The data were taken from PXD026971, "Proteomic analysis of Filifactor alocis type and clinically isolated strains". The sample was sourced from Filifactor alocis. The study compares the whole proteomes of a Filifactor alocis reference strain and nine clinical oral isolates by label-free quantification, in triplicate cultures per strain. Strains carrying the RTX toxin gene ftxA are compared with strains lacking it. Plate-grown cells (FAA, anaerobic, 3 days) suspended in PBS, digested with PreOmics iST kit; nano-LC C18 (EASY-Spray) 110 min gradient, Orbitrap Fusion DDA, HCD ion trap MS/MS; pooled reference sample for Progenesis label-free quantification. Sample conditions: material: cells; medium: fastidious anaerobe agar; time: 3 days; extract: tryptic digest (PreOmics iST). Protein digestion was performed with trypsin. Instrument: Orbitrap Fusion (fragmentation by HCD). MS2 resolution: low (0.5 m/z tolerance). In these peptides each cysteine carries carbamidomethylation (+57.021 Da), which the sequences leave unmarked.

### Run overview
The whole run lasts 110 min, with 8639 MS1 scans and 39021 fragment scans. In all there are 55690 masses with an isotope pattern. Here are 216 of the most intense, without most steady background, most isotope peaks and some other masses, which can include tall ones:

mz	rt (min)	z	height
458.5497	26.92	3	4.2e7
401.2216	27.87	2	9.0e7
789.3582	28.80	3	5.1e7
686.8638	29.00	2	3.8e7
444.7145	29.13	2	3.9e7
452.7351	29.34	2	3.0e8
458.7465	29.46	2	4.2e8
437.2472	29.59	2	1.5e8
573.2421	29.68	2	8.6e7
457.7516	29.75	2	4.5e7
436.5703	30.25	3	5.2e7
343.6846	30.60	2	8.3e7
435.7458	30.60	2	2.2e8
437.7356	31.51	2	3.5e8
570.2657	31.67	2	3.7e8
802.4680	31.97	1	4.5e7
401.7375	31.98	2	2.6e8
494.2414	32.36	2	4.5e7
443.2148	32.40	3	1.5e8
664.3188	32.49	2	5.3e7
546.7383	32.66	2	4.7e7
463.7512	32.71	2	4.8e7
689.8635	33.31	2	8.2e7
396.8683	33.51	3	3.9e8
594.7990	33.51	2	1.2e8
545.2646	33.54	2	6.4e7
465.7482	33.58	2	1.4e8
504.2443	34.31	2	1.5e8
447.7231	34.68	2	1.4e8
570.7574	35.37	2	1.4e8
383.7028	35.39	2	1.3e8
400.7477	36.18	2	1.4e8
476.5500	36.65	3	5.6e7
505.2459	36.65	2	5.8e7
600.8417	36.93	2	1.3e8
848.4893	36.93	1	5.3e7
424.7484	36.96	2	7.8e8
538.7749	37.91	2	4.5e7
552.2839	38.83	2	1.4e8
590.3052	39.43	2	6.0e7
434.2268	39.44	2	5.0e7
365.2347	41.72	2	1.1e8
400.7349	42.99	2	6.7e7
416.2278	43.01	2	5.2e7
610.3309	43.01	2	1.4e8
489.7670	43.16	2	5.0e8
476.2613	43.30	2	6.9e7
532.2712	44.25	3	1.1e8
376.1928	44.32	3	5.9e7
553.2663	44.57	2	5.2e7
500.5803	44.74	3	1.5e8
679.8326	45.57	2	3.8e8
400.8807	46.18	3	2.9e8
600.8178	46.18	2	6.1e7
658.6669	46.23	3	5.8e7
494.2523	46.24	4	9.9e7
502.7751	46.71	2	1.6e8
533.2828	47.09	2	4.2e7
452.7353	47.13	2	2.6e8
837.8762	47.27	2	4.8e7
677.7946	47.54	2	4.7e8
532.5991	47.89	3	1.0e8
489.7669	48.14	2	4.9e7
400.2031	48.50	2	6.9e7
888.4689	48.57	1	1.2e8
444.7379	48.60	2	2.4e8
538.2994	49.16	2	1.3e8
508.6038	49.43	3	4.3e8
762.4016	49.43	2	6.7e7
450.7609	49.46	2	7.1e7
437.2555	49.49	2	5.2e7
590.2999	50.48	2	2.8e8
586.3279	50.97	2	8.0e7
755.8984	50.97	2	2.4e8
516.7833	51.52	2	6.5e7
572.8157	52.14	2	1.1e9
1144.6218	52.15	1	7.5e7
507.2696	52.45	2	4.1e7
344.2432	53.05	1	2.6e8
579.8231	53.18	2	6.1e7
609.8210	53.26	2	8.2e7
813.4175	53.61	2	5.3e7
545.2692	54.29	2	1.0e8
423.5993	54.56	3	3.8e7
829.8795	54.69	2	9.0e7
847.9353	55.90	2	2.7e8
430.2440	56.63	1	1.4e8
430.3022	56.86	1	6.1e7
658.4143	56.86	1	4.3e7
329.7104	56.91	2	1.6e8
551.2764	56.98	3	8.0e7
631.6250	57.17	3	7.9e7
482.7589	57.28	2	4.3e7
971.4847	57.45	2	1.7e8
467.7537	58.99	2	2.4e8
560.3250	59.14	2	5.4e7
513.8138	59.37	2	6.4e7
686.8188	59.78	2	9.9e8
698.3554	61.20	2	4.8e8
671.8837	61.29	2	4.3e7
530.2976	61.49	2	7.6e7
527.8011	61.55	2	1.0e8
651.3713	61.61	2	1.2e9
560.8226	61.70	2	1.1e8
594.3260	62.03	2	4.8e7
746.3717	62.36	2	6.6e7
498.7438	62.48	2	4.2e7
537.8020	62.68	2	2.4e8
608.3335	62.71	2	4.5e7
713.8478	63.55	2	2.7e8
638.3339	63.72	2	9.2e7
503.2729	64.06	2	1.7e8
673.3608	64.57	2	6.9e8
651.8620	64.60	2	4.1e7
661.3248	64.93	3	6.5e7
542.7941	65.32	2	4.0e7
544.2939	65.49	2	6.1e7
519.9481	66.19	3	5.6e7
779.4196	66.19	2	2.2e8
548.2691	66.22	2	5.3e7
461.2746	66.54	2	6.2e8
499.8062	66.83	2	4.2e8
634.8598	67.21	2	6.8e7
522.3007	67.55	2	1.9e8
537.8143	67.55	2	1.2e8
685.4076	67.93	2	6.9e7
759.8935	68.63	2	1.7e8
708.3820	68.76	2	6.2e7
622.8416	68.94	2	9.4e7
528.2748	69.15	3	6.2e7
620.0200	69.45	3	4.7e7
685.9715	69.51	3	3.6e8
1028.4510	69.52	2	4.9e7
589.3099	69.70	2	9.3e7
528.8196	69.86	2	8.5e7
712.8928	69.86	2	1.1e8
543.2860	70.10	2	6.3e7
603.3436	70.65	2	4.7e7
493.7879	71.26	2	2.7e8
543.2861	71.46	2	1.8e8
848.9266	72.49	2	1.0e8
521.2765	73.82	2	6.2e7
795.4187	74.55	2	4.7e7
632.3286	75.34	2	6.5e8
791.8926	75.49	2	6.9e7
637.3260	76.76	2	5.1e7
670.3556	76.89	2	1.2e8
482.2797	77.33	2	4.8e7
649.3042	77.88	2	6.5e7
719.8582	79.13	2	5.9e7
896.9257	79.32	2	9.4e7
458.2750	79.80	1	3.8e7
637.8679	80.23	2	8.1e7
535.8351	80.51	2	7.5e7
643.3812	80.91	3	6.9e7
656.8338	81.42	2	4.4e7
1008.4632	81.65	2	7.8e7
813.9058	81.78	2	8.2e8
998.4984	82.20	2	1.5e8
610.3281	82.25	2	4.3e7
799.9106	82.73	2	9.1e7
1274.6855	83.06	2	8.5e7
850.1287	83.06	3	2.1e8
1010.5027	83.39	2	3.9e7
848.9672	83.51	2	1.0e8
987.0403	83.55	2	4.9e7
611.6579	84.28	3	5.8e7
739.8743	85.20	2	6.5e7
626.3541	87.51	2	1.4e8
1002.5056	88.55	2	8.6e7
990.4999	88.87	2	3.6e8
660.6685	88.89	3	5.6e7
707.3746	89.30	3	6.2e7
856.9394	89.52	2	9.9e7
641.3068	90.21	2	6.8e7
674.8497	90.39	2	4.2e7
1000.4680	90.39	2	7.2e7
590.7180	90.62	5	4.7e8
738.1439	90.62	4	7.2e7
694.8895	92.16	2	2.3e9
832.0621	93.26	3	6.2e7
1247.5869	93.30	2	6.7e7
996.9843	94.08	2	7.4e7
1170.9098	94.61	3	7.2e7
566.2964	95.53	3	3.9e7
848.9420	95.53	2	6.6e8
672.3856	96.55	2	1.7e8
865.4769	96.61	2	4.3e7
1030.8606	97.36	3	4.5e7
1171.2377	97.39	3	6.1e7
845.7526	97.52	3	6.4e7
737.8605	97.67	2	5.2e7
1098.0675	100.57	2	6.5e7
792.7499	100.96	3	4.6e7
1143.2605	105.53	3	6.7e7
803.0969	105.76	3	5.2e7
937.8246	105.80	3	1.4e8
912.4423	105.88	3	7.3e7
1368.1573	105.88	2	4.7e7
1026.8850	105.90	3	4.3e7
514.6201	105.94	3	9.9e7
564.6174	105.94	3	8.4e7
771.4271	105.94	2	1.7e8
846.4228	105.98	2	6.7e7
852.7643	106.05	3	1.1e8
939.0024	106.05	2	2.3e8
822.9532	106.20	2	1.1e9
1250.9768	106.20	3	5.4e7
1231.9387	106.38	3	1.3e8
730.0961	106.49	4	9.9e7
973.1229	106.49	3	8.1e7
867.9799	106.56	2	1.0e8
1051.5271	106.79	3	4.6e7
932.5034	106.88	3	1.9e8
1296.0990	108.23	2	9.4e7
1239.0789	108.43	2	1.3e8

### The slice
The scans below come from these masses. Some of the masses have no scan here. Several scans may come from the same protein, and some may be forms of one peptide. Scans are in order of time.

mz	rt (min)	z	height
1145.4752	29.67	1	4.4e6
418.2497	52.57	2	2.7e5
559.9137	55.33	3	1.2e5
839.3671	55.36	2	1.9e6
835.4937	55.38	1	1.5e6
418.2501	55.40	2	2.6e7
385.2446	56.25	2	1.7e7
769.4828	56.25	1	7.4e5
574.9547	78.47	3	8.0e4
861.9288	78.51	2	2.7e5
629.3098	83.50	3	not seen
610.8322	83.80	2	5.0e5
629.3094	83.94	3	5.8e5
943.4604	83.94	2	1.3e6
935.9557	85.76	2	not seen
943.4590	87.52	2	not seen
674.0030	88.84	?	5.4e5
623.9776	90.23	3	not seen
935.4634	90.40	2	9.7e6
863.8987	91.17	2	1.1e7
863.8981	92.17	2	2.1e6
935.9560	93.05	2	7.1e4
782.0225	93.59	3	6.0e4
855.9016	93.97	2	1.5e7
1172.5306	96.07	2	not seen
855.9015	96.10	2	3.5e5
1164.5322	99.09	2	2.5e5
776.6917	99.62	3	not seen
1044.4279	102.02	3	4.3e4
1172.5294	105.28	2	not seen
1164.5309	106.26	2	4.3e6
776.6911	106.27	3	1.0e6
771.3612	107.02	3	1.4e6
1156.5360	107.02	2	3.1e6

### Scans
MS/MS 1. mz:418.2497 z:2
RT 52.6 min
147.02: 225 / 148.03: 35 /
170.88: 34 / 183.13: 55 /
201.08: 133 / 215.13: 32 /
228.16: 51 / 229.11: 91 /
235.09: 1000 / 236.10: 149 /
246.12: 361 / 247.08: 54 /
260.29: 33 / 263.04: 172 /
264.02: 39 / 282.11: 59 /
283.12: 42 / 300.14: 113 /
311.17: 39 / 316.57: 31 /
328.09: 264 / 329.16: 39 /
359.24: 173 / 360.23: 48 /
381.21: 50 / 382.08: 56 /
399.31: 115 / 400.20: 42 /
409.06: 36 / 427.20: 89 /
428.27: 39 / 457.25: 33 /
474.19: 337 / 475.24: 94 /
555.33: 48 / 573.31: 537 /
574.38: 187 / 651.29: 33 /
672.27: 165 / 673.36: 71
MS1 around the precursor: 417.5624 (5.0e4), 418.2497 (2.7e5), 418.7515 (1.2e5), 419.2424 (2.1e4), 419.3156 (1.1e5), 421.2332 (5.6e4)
Matched peaks:
y1 147.02
y2 246.12
y3 359.24
y4 474.19
y5 573.31
y6 672.27
b2 263.04
y2-H2O 228.16
y2-NH3 229.11
y4-NH3 457.25
y5-H2O 555.33
a2 235.09
y3 M+1 360.23
y4 M+1 475.24
y5 M+1 574.38
y6 M+1 673.36
Candidate: YVVDLVK
Probability: 98%
From: 2-hydroxyglutaryl-CoA dehydratase D-component (hgdB, D6GTN6)

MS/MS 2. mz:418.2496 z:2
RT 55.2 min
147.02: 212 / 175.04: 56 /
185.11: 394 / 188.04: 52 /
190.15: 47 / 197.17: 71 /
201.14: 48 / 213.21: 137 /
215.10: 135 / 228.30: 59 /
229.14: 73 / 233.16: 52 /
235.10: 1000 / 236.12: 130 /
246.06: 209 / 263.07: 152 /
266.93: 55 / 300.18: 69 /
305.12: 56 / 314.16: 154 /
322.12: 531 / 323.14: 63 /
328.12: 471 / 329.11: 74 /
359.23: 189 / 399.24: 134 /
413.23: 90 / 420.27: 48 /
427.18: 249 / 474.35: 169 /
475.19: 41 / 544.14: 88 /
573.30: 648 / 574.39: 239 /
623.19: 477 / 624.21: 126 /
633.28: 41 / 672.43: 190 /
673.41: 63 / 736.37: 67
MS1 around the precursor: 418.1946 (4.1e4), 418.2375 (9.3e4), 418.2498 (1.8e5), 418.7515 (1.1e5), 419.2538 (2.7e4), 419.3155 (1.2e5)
The same precursor as scan 1, but 3 min later. Shared peaks include scan 1's b2, y1, y2, y3, y4, y5 and y6.
Matched peaks:
y1 147.02
y2 246.06
y3 359.23
y4 474.35
y5 573.30
y6 672.43
b2 263.07
y2-NH3 229.14
a2 235.10
y4 M+1 475.19
y5 M+1 574.39
y6 M+1 673.41
Candidate: YVVDLVK
Probability: 98%
From: 2-hydroxyglutaryl-CoA dehydratase D-component (hgdB, D6GTN6)

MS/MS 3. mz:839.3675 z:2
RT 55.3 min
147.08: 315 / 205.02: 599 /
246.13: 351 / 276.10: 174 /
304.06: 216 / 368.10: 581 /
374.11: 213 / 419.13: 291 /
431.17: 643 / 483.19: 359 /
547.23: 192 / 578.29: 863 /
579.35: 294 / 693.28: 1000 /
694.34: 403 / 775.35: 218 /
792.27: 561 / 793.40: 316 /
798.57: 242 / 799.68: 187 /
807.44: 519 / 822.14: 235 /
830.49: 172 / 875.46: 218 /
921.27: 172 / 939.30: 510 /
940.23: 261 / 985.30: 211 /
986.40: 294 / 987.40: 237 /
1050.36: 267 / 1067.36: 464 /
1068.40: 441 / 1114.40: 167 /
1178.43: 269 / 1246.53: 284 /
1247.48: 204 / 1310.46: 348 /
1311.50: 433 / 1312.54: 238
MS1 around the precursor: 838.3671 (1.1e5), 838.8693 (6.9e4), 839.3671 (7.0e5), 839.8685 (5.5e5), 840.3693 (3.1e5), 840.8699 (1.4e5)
Matched peaks:
y1 147.08
y2 246.13
y3 374.11
y4 431.17
y5 578.29
y6 693.28
y7 792.27
y8 939.30
y9 1067.36
y11 1310.46
b2 205.02
b3 368.10
b4 483.19
b8 985.30
y7-NH3 775.35
y9-NH3 1050.36
y10-NH3 1178.43
p-H2O²⁺ 830.49
y5 M+1 579.35
y6 M+1 694.34
y7 M+1 793.40
y8 M+1 940.23
Candidate: M(ox)GYDQQM(ox)VDFGQVK
Probability: 99%
From: 2-hydroxyglutaryl-CoA dehydratase D-component (hgdB, D6GTN6)

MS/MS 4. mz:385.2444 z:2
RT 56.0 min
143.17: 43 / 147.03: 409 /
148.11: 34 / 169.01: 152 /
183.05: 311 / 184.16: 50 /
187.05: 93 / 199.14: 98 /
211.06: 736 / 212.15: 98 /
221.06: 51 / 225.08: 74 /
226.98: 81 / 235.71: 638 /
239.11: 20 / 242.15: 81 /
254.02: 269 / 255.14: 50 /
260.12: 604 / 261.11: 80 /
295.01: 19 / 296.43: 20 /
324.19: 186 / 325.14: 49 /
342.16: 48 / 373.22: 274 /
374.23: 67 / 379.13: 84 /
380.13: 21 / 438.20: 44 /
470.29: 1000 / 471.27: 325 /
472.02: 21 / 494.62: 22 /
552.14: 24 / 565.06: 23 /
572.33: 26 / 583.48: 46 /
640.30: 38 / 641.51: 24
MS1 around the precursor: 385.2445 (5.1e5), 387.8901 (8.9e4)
Matched peaks:
y1 147.03
y2 260.12
y3 373.22
y4 470.29
y4²⁺ 235.71
y5 583.48
y6 640.30
b2 187.05
y2-H2O 242.15
b2-H2O 169.01
b4-H2O 379.13
y3 M+1 374.23
b4-H2O M+1 380.13
y4 M+1 471.27
Candidate: EGIPLIK
Probability: 99%
From: 2-hydroxyglutaryl-CoA dehydratase D-component (hgdB, D6GTN6)

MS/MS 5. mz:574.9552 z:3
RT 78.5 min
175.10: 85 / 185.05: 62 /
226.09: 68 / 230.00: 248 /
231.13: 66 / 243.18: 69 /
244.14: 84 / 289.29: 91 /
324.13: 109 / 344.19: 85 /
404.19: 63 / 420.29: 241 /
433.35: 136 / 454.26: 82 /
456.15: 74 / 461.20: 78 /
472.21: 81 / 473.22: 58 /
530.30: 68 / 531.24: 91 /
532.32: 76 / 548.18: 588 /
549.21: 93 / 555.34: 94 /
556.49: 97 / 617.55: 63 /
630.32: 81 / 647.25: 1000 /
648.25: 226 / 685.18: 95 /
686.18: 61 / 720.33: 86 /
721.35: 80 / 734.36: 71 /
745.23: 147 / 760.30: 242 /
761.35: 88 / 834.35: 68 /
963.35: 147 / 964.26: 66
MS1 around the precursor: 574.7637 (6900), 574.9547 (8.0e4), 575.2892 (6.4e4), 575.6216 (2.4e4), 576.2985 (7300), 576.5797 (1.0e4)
Matched peaks:
y1 175.10
y3 420.29
y4 548.18
y5 647.25
y5²⁺ 324.13
y6 760.30
b2 230.00
b4 472.21
b6 720.33
b7 834.35
b8 963.35
y4-NH3 531.24
y5-NH3 630.32
b4-H2O 454.26
y4 M+1 549.21
y5 M+1 648.25
y6 M+1 761.35
b8 M+1 964.26
Candidate: TQLETFNEIVQMNR
Probability: 99%
From: 2-hydroxyglutaryl-CoA dehydratase D-component (hgdB, D6GTN6)

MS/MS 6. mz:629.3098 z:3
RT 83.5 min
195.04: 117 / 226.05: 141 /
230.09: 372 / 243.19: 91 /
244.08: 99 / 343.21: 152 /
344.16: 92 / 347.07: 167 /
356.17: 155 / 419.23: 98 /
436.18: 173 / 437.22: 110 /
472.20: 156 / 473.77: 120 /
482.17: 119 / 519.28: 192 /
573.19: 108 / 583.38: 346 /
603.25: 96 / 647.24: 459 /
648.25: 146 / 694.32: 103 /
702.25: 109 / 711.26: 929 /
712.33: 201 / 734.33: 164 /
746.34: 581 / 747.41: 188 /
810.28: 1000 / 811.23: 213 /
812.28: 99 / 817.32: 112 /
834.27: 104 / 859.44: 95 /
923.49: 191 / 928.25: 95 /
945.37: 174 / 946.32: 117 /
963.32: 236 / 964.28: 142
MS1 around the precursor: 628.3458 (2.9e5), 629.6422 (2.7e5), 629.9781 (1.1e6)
Compared with scan 5, this peptide measures about 163.06 Da heavier. Shared peaks include that scan's b2, b4, b7 and b8. Moved by the same mass: scan 5's y3 to 583.38 (y4 here), y4 to 711.26 (y5 here), y5 to 810.28 (y6 here), y6 to 923.49 (y7 here).
Matched peaks:
y3 436.18
y4 583.38
y5 711.26
y5²⁺ 356.17
y6 810.28
y7 923.49
b2 230.09
b3 343.21
b4 472.20
b5 573.19
b7 834.27
b8 963.32
b8²⁺ 482.17
b6-H2O 702.25
b8-H2O 945.37
y5 M+1 712.33
y6 M+1 811.23
b8-H2O M+1 946.32
b8 M+1 964.28
Candidate: TQLETFNEIVQM(ox)NRF
Probability: 99%
From: 2-hydroxyglutaryl-CoA dehydratase D-component (hgdB, D6GTN6)

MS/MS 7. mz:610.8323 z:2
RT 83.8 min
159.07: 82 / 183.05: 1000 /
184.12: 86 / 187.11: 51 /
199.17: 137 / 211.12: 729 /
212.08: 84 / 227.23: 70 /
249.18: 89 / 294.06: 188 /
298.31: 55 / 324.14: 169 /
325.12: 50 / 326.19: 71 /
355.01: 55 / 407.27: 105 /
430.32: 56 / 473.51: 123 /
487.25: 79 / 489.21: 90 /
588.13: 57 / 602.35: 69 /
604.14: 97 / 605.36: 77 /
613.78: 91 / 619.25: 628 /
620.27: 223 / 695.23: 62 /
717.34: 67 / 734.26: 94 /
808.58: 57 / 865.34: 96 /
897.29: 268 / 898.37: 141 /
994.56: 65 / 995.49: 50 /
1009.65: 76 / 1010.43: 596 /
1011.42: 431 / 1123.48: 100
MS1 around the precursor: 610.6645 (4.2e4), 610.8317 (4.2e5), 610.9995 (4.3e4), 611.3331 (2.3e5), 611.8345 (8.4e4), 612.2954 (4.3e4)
Matched peaks:
y2 294.06
y3 407.27
y5 619.25
y6 734.26
y7 897.29
y8 1010.43
y9 1123.48
b2 211.12
b3 324.14
b4 487.25
y6-NH3 717.34
a2 183.05
y5 M+1 620.27
y7 M+1 898.37
y8 M+1 1011.42
Candidate: PILYDPDIFK
Probability: 99%
From: 2-hydroxyglutaryl-CoA dehydratase D-component (hgdB, D6GTN6)

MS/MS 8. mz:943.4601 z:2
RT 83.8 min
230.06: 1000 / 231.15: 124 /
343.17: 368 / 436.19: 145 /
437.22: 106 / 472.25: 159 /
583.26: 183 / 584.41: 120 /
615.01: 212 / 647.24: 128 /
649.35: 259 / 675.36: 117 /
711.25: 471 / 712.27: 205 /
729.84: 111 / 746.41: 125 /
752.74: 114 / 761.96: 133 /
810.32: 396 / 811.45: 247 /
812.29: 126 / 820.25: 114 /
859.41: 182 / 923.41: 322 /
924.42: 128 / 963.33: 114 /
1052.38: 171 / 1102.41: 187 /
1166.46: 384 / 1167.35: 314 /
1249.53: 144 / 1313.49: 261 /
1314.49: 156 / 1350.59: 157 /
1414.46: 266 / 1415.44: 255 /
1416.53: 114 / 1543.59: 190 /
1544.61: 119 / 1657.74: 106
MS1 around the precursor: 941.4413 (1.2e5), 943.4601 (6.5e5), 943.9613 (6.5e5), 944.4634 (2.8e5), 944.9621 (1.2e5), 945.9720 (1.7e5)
The same neutral mass as scan 6, at another charge and at about the same time. Recurring here: scan 6's b3, b4, b8, y3, y4, y5, y6 and y7.
Matched peaks:
y3 436.19
y4 583.26
y5 711.25
y6 810.32
y7 923.41
y8 1052.38
y9 1166.46
y10 1313.49
y11 1414.46
y12 1543.59
b2 230.06
b3 343.17
b4 472.25
b8 963.33
y5 M+1 712.27
y6 M+1 811.45
y7 M+1 924.42
y9 M+1 1167.35
y10 M+1 1314.49
y11 M+1 1415.44
y12 M+1 1544.61
Candidate: TQLETFNEIVQM(ox)NRF
Probability: 99%
From: 2-hydroxyglutaryl-CoA dehydratase D-component (hgdB, D6GTN6)

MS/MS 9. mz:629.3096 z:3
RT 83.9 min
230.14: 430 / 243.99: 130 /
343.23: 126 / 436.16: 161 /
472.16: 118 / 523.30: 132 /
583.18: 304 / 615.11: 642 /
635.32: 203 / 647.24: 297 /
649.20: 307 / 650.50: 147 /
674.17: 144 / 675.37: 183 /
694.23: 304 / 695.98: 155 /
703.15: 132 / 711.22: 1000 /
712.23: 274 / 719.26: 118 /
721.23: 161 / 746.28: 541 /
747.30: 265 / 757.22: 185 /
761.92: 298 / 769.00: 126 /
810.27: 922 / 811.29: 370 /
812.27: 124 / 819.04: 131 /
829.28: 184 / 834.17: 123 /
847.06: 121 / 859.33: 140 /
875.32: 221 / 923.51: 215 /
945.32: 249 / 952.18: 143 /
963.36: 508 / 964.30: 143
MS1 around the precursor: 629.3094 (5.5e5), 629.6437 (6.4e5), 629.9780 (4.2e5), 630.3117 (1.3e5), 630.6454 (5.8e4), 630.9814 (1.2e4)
The same precursor as scan 6 and at about the same time. The peaks in common include that scan's b3, b4, b8, y3, y4, y5, y6 and y7.
Matched peaks:
y3 436.16
y4 583.18
y5 711.22
y6 810.27
y7 923.51
y13²⁺ 829.28
b2 230.14
b3 343.23
b4 472.16
b8 963.36
y5-NH3 694.23
b8-H2O 945.32
y5 M+1 712.23
y6 M+1 811.29
b8 M+1 964.30
Candidate: TQLETFNEIVQM(ox)NRF
Probability: 99%
From: 2-hydroxyglutaryl-CoA dehydratase D-component (hgdB, D6GTN6)

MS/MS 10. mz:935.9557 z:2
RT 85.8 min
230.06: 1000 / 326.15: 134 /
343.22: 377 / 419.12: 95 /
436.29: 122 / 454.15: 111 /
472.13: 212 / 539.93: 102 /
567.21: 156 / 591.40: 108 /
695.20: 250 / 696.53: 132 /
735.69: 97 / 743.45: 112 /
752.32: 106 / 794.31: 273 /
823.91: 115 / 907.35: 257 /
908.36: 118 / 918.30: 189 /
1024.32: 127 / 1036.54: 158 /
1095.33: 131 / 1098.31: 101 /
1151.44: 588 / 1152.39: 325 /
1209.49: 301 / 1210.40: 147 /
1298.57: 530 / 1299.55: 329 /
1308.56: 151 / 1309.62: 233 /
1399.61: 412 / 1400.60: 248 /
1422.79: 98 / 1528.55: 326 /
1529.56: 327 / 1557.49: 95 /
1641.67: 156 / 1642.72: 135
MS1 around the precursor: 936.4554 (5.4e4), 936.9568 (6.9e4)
Against scan 8, this peptide measures about 15.01 Da lighter. Shared peaks include that scan's b2, b3, b4 and y3. Moved by the same mass: that scan's y9 to 1151.44, y10 to 1298.57, y11 to 1399.61, y12 to 1528.55.
Matched peaks:
y3 436.29
y4 567.21
y5 695.20
y6 794.31
y7 907.35
y8 1036.54
y9 1151.44
y10 1298.57
y11 1399.61
y12 1528.55
y13 1641.67
b2 230.06
b3 343.22
b4 472.13
y3-NH3 419.12
b3-NH3 326.15
b4-H2O 454.15
y7 M+1 908.36
y9 M+1 1152.39
y10 M+1 1299.55
y11 M+1 1400.60
y12 M+1 1529.56
y13 M+1 1642.72
Candidate: TQLETFN(deam)EIVQMNRF
Probability: 98%
From: 2-hydroxyglutaryl-CoA dehydratase D-component (hgdB, D6GTN6)

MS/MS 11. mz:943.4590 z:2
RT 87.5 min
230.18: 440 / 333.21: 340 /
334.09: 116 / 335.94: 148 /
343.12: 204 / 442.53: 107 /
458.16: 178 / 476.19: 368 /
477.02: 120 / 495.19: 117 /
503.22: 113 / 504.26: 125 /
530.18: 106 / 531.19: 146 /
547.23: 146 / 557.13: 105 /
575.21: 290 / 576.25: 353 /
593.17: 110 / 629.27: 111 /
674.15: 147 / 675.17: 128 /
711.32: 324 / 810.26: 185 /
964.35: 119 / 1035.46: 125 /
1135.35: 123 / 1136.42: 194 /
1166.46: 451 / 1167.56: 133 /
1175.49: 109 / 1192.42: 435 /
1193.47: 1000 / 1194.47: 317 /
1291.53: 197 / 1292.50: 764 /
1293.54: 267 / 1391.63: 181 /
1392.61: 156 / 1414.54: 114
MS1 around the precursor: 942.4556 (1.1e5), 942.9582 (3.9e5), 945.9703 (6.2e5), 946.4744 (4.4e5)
The same precursor as scan 8, but 4 min later. The peaks in common include that scan's b2, b3, y5, y6, y9 and y11.
Matched peaks:
y5 711.32
y6 810.26
y9 1166.46
y11 1414.54
b2 230.18
b3 343.12
b10 1175.49
y8-NH3 1035.46
y9 M+1 1167.56
Candidate: TQLETFNEIVQM(ox)NRF
Probability: 90%
From: 2-hydroxyglutaryl-CoA dehydratase D-component (hgdB, D6GTN6)

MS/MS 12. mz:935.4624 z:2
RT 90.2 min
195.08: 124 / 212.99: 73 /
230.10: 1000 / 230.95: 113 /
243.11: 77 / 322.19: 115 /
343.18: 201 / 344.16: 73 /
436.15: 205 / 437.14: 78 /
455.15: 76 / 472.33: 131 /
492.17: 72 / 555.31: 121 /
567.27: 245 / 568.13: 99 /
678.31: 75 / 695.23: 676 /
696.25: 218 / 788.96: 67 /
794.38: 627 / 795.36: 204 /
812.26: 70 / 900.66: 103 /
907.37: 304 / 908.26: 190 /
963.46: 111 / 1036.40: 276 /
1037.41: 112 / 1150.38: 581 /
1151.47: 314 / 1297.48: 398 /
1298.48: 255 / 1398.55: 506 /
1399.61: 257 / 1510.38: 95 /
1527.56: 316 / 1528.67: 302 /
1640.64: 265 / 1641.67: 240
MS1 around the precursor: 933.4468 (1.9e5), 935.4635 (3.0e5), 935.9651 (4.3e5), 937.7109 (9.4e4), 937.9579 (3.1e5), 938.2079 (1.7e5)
Compared with scan 10, the neutral mass is about 0.99 Da lighter. Recurring here: scan 10's b3, b4, y3, y4, y5, y6, y7 and y8.
Matched peaks:
y2 322.19
y3 436.15
y4 567.27
y5 695.23
y6 794.38
y7 907.37
y8 1036.40
y9 1150.38
y10 1297.48
y11 1398.55
y12 1527.56
y13 1640.64
b2 230.10
b3 343.18
b4 472.33
b8 963.46
y5-NH3 678.31
b2-NH3 212.99
b4-NH3 455.15
b5-H2O 555.31
y3 M+1 437.14
y4 M+1 568.13
y5 M+1 696.25
y6 M+1 795.36
y7 M+1 908.26
y8 M+1 1037.41
y9 M+1 1151.47
y10 M+1 1298.48
y11 M+1 1399.61
y12 M+1 1528.67
y13 M+1 1641.67
Candidate: TQLETFNEIVQMNRF
Probability: 99%
From: 2-hydroxyglutaryl-CoA dehydratase D-component (hgdB, D6GTN6)

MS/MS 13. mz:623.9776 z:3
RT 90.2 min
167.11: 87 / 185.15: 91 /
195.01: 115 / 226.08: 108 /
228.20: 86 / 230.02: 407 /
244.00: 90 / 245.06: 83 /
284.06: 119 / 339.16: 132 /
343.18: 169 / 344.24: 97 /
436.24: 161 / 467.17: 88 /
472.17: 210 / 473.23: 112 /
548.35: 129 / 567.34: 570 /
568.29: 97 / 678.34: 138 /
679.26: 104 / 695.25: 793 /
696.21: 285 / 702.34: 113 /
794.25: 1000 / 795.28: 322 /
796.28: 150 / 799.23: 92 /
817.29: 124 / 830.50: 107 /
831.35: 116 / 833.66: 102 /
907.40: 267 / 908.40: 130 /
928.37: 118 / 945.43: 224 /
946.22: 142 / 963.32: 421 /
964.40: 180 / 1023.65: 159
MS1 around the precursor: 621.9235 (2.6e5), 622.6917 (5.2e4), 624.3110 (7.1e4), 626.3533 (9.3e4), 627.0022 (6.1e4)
Same neutral mass as scan 12, at another charge and at about the same time. The peaks in common include scan 12's b3, b4, b8, y3, y4, y5, y6 and y7.
Matched peaks:
y3 436.24
y4 567.34
y4²⁺ 284.06
y5 695.25
y6 794.25
y7 907.40
b2 230.02
b3 343.18
b4 472.17
b8 963.32
b6-H2O 702.34
b7-NH3 817.29
y4 M+1 568.29
y5 M+1 696.21
y6 M+1 795.28
y7 M+1 908.40
b8 M+1 964.40
Candidate: TQLETFNEIVQMNRF
Probability: 99%
From: 2-hydroxyglutaryl-CoA dehydratase D-component (hgdB, D6GTN6)

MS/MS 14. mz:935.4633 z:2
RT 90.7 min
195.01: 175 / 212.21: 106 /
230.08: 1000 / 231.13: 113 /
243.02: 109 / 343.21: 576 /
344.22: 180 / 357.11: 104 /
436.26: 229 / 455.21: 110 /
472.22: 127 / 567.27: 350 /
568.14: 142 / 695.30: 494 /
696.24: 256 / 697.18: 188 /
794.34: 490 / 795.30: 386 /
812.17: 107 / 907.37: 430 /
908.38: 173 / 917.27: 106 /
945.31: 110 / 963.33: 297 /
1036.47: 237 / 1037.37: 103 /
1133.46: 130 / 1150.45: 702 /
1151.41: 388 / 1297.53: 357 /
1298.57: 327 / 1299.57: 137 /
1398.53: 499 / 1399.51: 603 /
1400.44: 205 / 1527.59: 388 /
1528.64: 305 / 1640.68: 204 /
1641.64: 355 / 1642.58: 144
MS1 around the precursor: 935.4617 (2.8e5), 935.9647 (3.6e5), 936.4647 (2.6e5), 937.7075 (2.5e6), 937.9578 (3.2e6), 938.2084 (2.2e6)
The same neutral mass as scan 13, at another charge. Recurring here: scan 13's b3, b4, b8, y3, y4, y5, y6 and y7.
Matched peaks:
y3 436.26
y4 567.27
y5 695.30
y6 794.34
y7 907.37
y8 1036.47
y9 1150.45
y10 1297.53
y11 1398.53
y12 1527.59
y13 1640.68
b2 230.08
b3 343.21
b4 472.22
b8 963.33
y9-NH3 1133.46
b4-NH3 455.21
b8-H2O 945.31
y4 M+1 568.14
y5 M+1 696.24
y7 M+1 908.38
y8 M+1 1037.37
y9 M+1 1151.41
y10 M+1 1298.57
y12 M+1 1528.64
Candidate: TQLETFNEIVQMNRF
Probability: 99%
From: 2-hydroxyglutaryl-CoA dehydratase D-component (hgdB, D6GTN6)

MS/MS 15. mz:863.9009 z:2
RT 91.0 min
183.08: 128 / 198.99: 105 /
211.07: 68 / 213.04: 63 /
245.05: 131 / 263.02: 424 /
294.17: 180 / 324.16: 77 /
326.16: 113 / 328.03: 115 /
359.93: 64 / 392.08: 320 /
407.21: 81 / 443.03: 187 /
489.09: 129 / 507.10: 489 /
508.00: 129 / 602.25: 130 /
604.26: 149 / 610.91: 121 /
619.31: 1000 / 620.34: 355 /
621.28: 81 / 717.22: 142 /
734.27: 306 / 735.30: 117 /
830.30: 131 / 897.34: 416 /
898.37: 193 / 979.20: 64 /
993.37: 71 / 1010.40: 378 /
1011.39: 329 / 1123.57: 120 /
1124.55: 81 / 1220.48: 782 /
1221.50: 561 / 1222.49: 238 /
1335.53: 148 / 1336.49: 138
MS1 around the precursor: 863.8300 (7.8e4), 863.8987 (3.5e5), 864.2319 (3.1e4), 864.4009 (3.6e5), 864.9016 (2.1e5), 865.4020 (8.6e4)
Relative to scan 7, the neutral mass is about 506.14 Da heavier. Shared peaks include scan 7's y2, y3, y5, y6, y7, y8 and y9. Moved by the same mass: that scan's b2 to 717.22 (b6 here), b3 to 830.30 (b7 here), b4 to 993.37 (b8 here).
Matched peaks:
y2 294.17
y3 407.21
y5 619.31
y6 734.27
y7 897.34
y8 1010.40
y9 1123.57
y10 1220.48
y10²⁺ 610.91
y11 1335.53
b2 263.02
b3 392.08
b4 507.10
b5 604.26
b6 717.22
b7 830.30
b8 993.37
y5-NH3 602.25
b2-H2O 245.05
b4-H2O 489.09
b4 M+1 508.00
y5 M+1 620.34
y6 M+1 735.30
y7 M+1 898.37
y9 M+1 1124.55
y10 M+1 1221.50
y11 M+1 1336.49
Candidate: M(ox)DEDPILYDPDIFK
Probability: 99%
From: 2-hydroxyglutaryl-CoA dehydratase D-component (hgdB, D6GTN6)

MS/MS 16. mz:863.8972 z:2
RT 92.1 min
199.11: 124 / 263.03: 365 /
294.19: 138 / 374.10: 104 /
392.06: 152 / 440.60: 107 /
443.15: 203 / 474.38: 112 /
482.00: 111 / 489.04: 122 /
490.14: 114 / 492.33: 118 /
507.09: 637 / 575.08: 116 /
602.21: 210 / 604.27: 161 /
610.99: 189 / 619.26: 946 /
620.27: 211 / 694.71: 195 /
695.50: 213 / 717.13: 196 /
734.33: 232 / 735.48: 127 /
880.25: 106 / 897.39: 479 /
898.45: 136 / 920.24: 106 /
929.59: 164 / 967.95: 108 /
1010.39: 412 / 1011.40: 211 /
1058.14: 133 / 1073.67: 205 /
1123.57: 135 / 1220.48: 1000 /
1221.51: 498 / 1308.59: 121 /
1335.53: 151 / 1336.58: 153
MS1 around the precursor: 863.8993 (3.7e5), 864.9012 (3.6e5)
Same precursor as scan 15. Shared peaks include scan 15's y5, y6, y7, y8, y9, y10, y10²⁺ and y11.
Matched peaks:
y2 294.19
y5 619.26
y6 734.33
y7 897.39
y8 1010.39
y9 1123.57
y10 1220.48
y10²⁺ 610.99
y11 1335.53
b2 263.03
b3 392.06
b4 507.09
b5 604.27
b6 717.13
b3-H2O 374.10
b4-H2O 489.04
y5 M+1 620.27
y6 M+1 735.48
y7 M+1 898.45
y8 M+1 1011.40
y10 M+1 1221.51
y11 M+1 1336.58
Candidate: M(ox)DEDPILYDPDIFK
Probability: 99%
From: 2-hydroxyglutaryl-CoA dehydratase D-component (hgdB, D6GTN6)

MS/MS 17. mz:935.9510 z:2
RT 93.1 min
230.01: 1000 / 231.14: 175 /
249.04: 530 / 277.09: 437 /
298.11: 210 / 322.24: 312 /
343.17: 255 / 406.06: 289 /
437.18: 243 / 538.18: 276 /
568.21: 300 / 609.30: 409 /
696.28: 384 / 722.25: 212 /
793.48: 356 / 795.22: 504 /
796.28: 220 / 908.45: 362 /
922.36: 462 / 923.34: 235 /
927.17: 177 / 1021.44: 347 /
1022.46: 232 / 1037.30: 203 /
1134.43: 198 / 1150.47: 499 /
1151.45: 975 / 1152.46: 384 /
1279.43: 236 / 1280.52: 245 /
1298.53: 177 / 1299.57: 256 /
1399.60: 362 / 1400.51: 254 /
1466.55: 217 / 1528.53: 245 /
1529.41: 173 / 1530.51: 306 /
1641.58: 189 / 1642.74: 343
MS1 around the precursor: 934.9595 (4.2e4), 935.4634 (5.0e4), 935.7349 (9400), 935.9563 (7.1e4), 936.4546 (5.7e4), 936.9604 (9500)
The same precursor as scan 10, but 7 min later. A modification may sit on another residue here, which would move the fragments between the two sites. Recurring here: that scan's b2, b3, y9, y10, y11, y12 and y13.
Matched peaks:
y2 322.24
y3 437.18
y4 568.21
y5 696.28
y6 795.22
y7 908.45
y8 1037.30
y9 1151.45
y10 1298.53
y11 1399.60
y12 1528.53
y13 1641.58
b2 230.01
b3 343.17
y9-NH3 1134.43
y10-H2O 1280.52
p-H2O²⁺ 927.17
y6 M+1 796.28
y9 M+1 1152.46
y11 M+1 1400.51
y12 M+1 1529.41
Candidate: TQLETFNEIVQMN(deam)RF
Probability: 98%
From: 2-hydroxyglutaryl-CoA dehydratase D-component (hgdB, D6GTN6)

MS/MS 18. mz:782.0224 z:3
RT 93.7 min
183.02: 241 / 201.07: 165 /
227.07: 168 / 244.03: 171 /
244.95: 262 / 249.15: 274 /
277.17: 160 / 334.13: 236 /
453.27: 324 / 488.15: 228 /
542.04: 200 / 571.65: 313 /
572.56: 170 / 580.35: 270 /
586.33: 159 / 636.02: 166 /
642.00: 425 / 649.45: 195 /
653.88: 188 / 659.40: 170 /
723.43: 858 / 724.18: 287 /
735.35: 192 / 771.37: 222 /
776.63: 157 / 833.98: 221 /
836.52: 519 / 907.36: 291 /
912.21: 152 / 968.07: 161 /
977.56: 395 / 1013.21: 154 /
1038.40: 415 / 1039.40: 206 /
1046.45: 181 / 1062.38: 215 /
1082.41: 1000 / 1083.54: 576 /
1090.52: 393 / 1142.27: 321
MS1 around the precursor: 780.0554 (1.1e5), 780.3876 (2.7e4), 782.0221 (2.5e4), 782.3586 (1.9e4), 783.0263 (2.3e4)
Matched peaks:
y6 723.43
y7 836.52
y8 907.36
y9 1038.40
y11²⁺ 642.00
b9 1062.38
b10²⁺ 580.35
b11²⁺ 653.88
b16²⁺ 912.21
a2 201.07
y9 M+1 1039.40
Candidate: IDIDM(ox)TIEDPM(ox)MALSDQFAR
Probability: 80%
Also possible: IDIDM(ox)TIEDPMM(ox)ALSDQFAR - 5%
Positional isomers that this scan does not fully resolve.
From: 2-hydroxyglutaryl-CoA dehydratase D-component (hgdB, D6GTN6)

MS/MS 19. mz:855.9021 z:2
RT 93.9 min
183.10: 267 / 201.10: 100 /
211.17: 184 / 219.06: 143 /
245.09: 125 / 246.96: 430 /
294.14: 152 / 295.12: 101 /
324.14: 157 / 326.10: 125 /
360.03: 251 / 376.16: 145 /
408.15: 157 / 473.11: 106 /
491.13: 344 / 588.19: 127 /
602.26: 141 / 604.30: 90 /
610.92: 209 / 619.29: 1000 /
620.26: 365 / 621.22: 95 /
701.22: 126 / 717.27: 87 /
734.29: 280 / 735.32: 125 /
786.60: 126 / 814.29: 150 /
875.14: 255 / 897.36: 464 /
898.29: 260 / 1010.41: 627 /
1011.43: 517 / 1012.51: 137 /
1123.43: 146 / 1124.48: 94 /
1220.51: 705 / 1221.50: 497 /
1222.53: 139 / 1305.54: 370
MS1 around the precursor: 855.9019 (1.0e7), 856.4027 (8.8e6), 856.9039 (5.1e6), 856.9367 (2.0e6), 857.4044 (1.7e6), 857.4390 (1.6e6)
Against scan 16, the neutral mass is about 15.99 Da lighter. Shared peaks include scan 16's y2, y5, y6, y7, y8, y9, y10 and y10²⁺. Shifted by that mass: scan 16's b2 to 246.96, b3 to 376.16, b4 to 491.13, b5 to 588.19, b6 to 701.22.
Matched peaks:
y2 294.14
y5 619.29
y6 734.29
y7 897.36
y8 1010.41
y9 1123.43
y10 1220.51
y10²⁺ 610.92
b2 246.96
b3 376.16
b4 491.13
b5 588.19
b6 701.22
b7 814.29
y5-NH3 602.26
y6-NH3 717.27
b4-H2O 473.11
a2 219.06
y5 M+1 620.26
y6 M+1 735.32
y7 M+1 898.29
y9 M+1 1124.48
y10 M+1 1221.50
Candidate: MDEDPILYDPDIFK
Probability: 99%
From: 2-hydroxyglutaryl-CoA dehydratase D-component (hgdB, D6GTN6)

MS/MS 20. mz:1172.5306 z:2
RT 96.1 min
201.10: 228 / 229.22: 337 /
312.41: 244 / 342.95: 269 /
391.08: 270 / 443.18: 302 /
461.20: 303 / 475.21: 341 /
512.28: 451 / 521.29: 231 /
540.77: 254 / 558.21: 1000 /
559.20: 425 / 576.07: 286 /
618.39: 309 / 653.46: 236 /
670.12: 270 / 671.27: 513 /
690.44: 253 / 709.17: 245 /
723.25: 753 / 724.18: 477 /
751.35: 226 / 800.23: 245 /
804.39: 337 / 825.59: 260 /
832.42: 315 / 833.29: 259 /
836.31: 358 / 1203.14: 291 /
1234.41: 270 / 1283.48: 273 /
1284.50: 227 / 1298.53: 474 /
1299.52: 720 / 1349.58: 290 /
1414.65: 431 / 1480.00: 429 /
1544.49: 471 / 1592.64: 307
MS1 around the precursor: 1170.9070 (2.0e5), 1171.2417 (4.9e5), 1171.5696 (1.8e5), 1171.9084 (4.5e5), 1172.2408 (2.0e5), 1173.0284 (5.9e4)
Matched peaks:
y4 521.29
y6 723.25
y7 836.31
y11 1298.53
b2 229.22
b6-H2O 671.27
a2 201.10
Candidate: IDIDMTIEDPM(ox)M(ox)ALSDQFAR
Probability: 85%
From: 2-hydroxyglutaryl-CoA dehydratase D-component (hgdB, D6GTN6)

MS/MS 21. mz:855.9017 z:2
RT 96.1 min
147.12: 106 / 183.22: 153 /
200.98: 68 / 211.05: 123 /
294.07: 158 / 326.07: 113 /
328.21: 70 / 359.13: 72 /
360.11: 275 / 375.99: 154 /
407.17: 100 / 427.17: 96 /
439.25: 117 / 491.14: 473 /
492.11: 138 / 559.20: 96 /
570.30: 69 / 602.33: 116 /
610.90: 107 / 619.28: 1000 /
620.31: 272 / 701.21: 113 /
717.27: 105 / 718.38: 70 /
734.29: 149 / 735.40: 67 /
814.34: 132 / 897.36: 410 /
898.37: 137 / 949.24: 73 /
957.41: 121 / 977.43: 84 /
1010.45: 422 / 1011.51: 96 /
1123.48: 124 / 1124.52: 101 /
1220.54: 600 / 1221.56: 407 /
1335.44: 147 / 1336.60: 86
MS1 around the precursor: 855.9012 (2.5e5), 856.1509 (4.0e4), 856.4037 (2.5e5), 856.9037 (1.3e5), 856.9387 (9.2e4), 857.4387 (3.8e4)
The same precursor as scan 19, but 2 min later. Shared peaks include scan 19's y2, y5, y6, y7, y8, y9, y10 and y10²⁺.
Matched peaks:
y1 147.12
y2 294.07
y3 407.17
y5 619.28
y6 734.29
y7 897.36
y8 1010.45
y9 1123.48
y10 1220.54
y10²⁺ 610.90
b3 375.99
b4 491.14
b6 701.21
b7 814.34
b8 977.43
y6-NH3 717.27
b5-H2O 570.30
a8 949.24
b4 M+1 492.11
y5 M+1 620.31
y6 M+1 735.40
y7 M+1 898.37
y8 M+1 1011.51
y9 M+1 1124.52
y10 M+1 1221.56
Candidate: MDEDPILYDPDIFK
Probability: 99%
From: 2-hydroxyglutaryl-CoA dehydratase D-component (hgdB, D6GTN6)

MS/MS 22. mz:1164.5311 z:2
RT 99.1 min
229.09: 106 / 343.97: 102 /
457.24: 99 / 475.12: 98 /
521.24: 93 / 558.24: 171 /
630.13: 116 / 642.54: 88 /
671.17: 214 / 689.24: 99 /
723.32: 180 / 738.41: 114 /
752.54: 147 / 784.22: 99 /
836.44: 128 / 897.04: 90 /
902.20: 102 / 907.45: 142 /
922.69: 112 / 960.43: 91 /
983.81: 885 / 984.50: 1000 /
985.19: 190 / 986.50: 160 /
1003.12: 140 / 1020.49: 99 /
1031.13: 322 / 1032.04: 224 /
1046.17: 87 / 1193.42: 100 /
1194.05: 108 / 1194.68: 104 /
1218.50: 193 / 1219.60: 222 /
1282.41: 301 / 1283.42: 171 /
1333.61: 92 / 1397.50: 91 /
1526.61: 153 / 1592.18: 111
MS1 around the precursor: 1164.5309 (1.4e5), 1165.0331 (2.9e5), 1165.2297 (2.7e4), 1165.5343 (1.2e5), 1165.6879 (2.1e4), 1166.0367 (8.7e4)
Compared with scan 20, this peptide measures about 16.00 Da lighter. Recurring here: scan 20's b2, y4, y6 and y7. Shifted by that mass: that scan's y11 to 1282.41.
Matched peaks:
y4 521.24
y6 723.32
y7 836.44
y8 907.45
y11 1282.41
y12 1397.50
y13 1526.61
b2 229.09
b4 457.24
b6 689.24
y9-H2O 1020.49
b6-H2O 671.17
y11 M+1 1283.42
Candidate: IDIDMTIEDPM(ox)MALSDQFAR
Probability: 60%
Also possible: IDIDMTIEDPMM(ox)ALSDQFAR - 40%
Positional isomers that this scan does not fully resolve.
From: 2-hydroxyglutaryl-CoA dehydratase D-component (hgdB, D6GTN6)

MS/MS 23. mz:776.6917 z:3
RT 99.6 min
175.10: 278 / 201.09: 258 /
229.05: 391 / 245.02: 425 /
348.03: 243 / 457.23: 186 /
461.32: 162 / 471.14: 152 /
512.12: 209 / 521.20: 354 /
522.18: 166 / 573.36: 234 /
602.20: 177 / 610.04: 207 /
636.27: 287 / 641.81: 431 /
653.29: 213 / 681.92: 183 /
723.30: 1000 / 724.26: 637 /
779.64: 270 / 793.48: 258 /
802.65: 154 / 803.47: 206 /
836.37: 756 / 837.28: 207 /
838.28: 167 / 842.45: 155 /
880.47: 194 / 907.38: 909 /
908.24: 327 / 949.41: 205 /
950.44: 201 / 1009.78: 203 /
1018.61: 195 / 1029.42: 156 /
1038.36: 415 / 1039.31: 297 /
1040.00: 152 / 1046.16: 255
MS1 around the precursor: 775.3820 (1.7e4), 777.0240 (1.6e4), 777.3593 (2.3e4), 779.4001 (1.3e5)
Relative to scan 20, the neutral mass is about 15.99 Da lighter. Recurring here: that scan's b2, y4, y6 and y7.
Matched peaks:
y1 175.10
y4 521.20
y5 636.27
y6 723.30
y7 836.37
y8 907.38
y9 1038.36
y11²⁺ 641.81
b2 229.05
b4 457.23
b14²⁺ 803.47
a2 201.09
y4 M+1 522.18
y7 M+1 837.28
y8 M+1 908.24
y9 M+1 1039.31
Candidate: IDIDMTIEDPM(ox)MALSDQFAR
Probability: 85%
Also possible: IDIDMTIEDPMM(ox)ALSDQFAR - 10%
Positional isomers that this scan does not fully resolve.
From: 2-hydroxyglutaryl-CoA dehydratase D-component (hgdB, D6GTN6)

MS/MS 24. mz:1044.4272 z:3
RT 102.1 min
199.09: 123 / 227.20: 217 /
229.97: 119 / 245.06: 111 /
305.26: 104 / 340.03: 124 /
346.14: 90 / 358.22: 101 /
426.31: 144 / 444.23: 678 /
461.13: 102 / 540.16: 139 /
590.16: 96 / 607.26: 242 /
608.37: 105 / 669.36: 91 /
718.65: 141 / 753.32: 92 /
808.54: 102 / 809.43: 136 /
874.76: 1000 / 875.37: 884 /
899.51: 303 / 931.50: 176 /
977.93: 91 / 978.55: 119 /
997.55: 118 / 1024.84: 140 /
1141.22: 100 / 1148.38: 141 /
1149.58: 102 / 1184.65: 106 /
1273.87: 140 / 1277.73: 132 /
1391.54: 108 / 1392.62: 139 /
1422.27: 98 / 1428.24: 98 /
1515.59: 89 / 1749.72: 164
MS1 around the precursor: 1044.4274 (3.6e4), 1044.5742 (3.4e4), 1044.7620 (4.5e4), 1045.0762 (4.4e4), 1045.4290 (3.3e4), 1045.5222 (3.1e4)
Matched peaks:
y4 444.23
y5 607.26
y9 1141.22
b2 229.97
y4-H2O 426.31
y5-NH3 590.16
y5 M+1 608.37
Candidate: DNDADGCLLFM(ox)MNFNDTEEM(ox)EYPSLK
Probability: 25%
Also possible: DNDADGCLLFMM(ox)NFNDTEEM(ox)EYPSLK - 20%; DNDADGCLLFM(ox)M(ox)NFNDTEEMEYPSLK - 10%
Positional isomers that this scan does not fully resolve.
From: 2-hydroxyglutaryl-CoA dehydratase D-component (hgdB, D6GTN6), if the peptide is right

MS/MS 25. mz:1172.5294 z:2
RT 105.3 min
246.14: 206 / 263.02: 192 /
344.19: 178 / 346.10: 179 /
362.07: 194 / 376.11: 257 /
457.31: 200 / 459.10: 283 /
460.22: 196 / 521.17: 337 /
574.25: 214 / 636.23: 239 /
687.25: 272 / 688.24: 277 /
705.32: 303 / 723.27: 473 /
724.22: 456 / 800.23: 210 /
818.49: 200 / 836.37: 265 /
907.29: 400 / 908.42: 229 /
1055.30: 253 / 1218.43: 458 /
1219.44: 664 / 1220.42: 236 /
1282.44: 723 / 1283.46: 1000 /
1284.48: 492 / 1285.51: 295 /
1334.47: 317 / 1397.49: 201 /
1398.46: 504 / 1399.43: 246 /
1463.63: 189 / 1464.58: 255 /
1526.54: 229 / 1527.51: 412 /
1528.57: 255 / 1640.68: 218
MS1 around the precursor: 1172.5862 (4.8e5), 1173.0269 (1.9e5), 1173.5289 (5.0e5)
The same precursor as scan 20, but 9 min later. A modification may sit on another residue here, which would move the fragments between the two sites. Shared peaks include scan 20's y4, y6 and y7.
Matched peaks:
y2 246.14
y4 521.17
y5 636.23
y6 723.27
y7 836.37
y8 907.29
y11 1282.44
y12 1397.49
y13 1526.54
b4 457.31
b6 705.32
y3-NH3 376.11
b6-H2O 687.25
b6-NH3 688.24
b7-H2O 800.23
b7 or y7-H2O 818.49
y8 M+1 908.42
Candidate: IDIDM(ox)TIEDPMM(ox)ALSDQFAR
Probability: 60%
Also possible: IDIDM(ox)TIEDPM(ox)MALSDQFAR - 40%
Positional isomers that this scan does not fully resolve.
From: 2-hydroxyglutaryl-CoA dehydratase D-component (hgdB, D6GTN6)

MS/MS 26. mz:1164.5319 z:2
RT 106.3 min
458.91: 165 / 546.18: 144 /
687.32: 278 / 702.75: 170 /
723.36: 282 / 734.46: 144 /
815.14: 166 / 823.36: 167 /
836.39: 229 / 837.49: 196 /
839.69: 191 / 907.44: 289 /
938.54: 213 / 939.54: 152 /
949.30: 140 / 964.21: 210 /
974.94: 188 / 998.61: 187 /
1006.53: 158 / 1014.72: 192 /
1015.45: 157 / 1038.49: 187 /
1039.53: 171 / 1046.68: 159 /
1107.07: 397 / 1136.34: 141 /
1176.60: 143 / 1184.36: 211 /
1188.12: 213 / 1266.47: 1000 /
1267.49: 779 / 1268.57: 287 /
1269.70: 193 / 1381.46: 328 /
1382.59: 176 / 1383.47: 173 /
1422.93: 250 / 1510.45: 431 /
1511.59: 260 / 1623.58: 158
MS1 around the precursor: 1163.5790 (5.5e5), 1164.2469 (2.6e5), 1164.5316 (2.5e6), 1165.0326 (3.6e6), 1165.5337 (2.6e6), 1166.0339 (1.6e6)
The same neutral mass as scan 23, at another charge, but 7 min later. A modification may sit on another residue here, which would move the fragments between the two sites. Shared peaks include scan 23's y6, y7, y8 and y9.
Matched peaks:
y6 723.36
y7 836.39
y8 907.44
y9 1038.49
y11 1266.47
y12 1381.46
y13 1510.45
y14 1623.58
b6-H2O 687.32
y11 M+1 1267.49
y12 M+1 1382.59
y13 M+1 1511.59
Candidate: IDIDM(ox)TIEDPMMALSDQFAR
Probability: 90%
From: 2-hydroxyglutaryl-CoA dehydratase D-component (hgdB, D6GTN6)

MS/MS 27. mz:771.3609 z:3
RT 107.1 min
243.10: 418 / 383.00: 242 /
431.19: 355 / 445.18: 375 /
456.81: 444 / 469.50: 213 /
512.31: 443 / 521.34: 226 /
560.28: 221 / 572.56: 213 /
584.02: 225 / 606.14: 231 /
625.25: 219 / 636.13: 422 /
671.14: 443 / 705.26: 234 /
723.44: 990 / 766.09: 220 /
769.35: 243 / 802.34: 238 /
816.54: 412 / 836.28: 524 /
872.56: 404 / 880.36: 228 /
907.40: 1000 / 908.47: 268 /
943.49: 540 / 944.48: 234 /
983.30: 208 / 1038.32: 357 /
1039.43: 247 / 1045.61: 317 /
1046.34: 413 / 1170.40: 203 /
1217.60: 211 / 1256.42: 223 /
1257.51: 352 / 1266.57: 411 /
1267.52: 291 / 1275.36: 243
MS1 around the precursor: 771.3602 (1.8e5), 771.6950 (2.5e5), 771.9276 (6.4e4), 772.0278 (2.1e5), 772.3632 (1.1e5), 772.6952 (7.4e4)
Relative to scan 26, the neutral mass is about 15.99 Da lighter. Recurring here: that scan's y6, y7, y8, y9 and y11.
Matched peaks:
y4 521.34
y5 636.13
y6 723.44
y7 836.28
y8 907.40
y9 1038.32
y11 1266.57
b7 802.34
b9 1046.34
b10²⁺ 572.56
y6-H2O 705.26
b6-H2O 671.14
b11-H2O 1256.42
y11-NH3²⁺ or y11-H2O²⁺ 625.25
y8 M+1 908.47
y9 M+1 1039.43
y11 M+1 1267.52
Candidate: IDIDMTIEDPMMALSDQFAR
Probability: 90%
From: 2-hydroxyglutaryl-CoA dehydratase D-component (hgdB, D6GTN6)

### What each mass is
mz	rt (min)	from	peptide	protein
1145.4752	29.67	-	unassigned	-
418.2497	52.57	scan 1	YVVDLVK	hgdB
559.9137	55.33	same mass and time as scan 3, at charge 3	M(ox)GYDQQM(ox)VDFGQVK	hgdB
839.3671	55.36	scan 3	M(ox)GYDQQM(ox)VDFGQVK	hgdB
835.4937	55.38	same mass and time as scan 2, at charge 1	YVVDLVK	hgdB
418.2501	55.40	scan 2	YVVDLVK	hgdB
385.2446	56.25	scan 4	EGIPLIK	hgdB
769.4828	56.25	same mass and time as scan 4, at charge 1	EGIPLIK	hgdB
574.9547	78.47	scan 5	TQLETFNEIVQMNR	hgdB
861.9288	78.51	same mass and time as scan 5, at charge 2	TQLETFNEIVQMNR	hgdB
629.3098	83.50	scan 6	TQLETFNEIVQM(ox)NRF	hgdB
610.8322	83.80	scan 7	PILYDPDIFK	hgdB
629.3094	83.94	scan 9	TQLETFNEIVQM(ox)NRF	hgdB
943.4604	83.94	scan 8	TQLETFNEIVQM(ox)NRF	hgdB
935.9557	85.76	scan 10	TQLETFN(deam)EIVQMNRF	hgdB
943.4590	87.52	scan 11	TQLETFNEIVQM(ox)NRF	hgdB
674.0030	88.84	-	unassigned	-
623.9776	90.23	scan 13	TQLETFNEIVQMNRF	hgdB
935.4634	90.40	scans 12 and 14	TQLETFNEIVQMNRF	hgdB
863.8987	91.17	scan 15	M(ox)DEDPILYDPDIFK	hgdB
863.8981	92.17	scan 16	M(ox)DEDPILYDPDIFK	hgdB
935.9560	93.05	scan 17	TQLETFNEIVQMN(deam)RF	hgdB
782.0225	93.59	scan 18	IDIDM(ox)TIEDPM(ox)MALSDQFAR (site uncertain)	hgdB
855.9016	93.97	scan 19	MDEDPILYDPDIFK	hgdB
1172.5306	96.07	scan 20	IDIDMTIEDPM(ox)M(ox)ALSDQFAR	hgdB
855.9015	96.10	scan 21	MDEDPILYDPDIFK	hgdB
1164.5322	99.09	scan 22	IDIDMTIEDPM(ox)MALSDQFAR (site uncertain)	hgdB
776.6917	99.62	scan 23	IDIDMTIEDPM(ox)MALSDQFAR (site uncertain)	hgdB
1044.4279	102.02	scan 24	DNDADGCLLFM(ox)MNFNDTEEM(ox)EYPSLK (only a guess)	hgdB, if the peptide is right
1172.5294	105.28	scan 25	IDIDM(ox)TIEDPMM(ox)ALSDQFAR (site uncertain)	hgdB
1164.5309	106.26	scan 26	IDIDM(ox)TIEDPMMALSDQFAR	hgdB
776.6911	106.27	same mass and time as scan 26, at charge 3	IDIDM(ox)TIEDPMMALSDQFAR	hgdB
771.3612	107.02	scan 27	IDIDMTIEDPMMALSDQFAR	hgdB
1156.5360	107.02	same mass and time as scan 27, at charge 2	IDIDMTIEDPMMALSDQFAR	hgdB

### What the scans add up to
- Scans 1, 2, 3, 4, 5, 6, 7, 8, 9, 10, 11, 12, 13, 14, 15, 16, 17, 18, 19, 20, 21, 22, 23, 25, 26 and 27: 8 peptides of 2-hydroxyglutaryl-CoA dehydratase D-component (hgdB, D6GTN6). These scans cover residues 272-305, 309-315 and 347-382 of its 382 residues. Scan 24 may belong here too.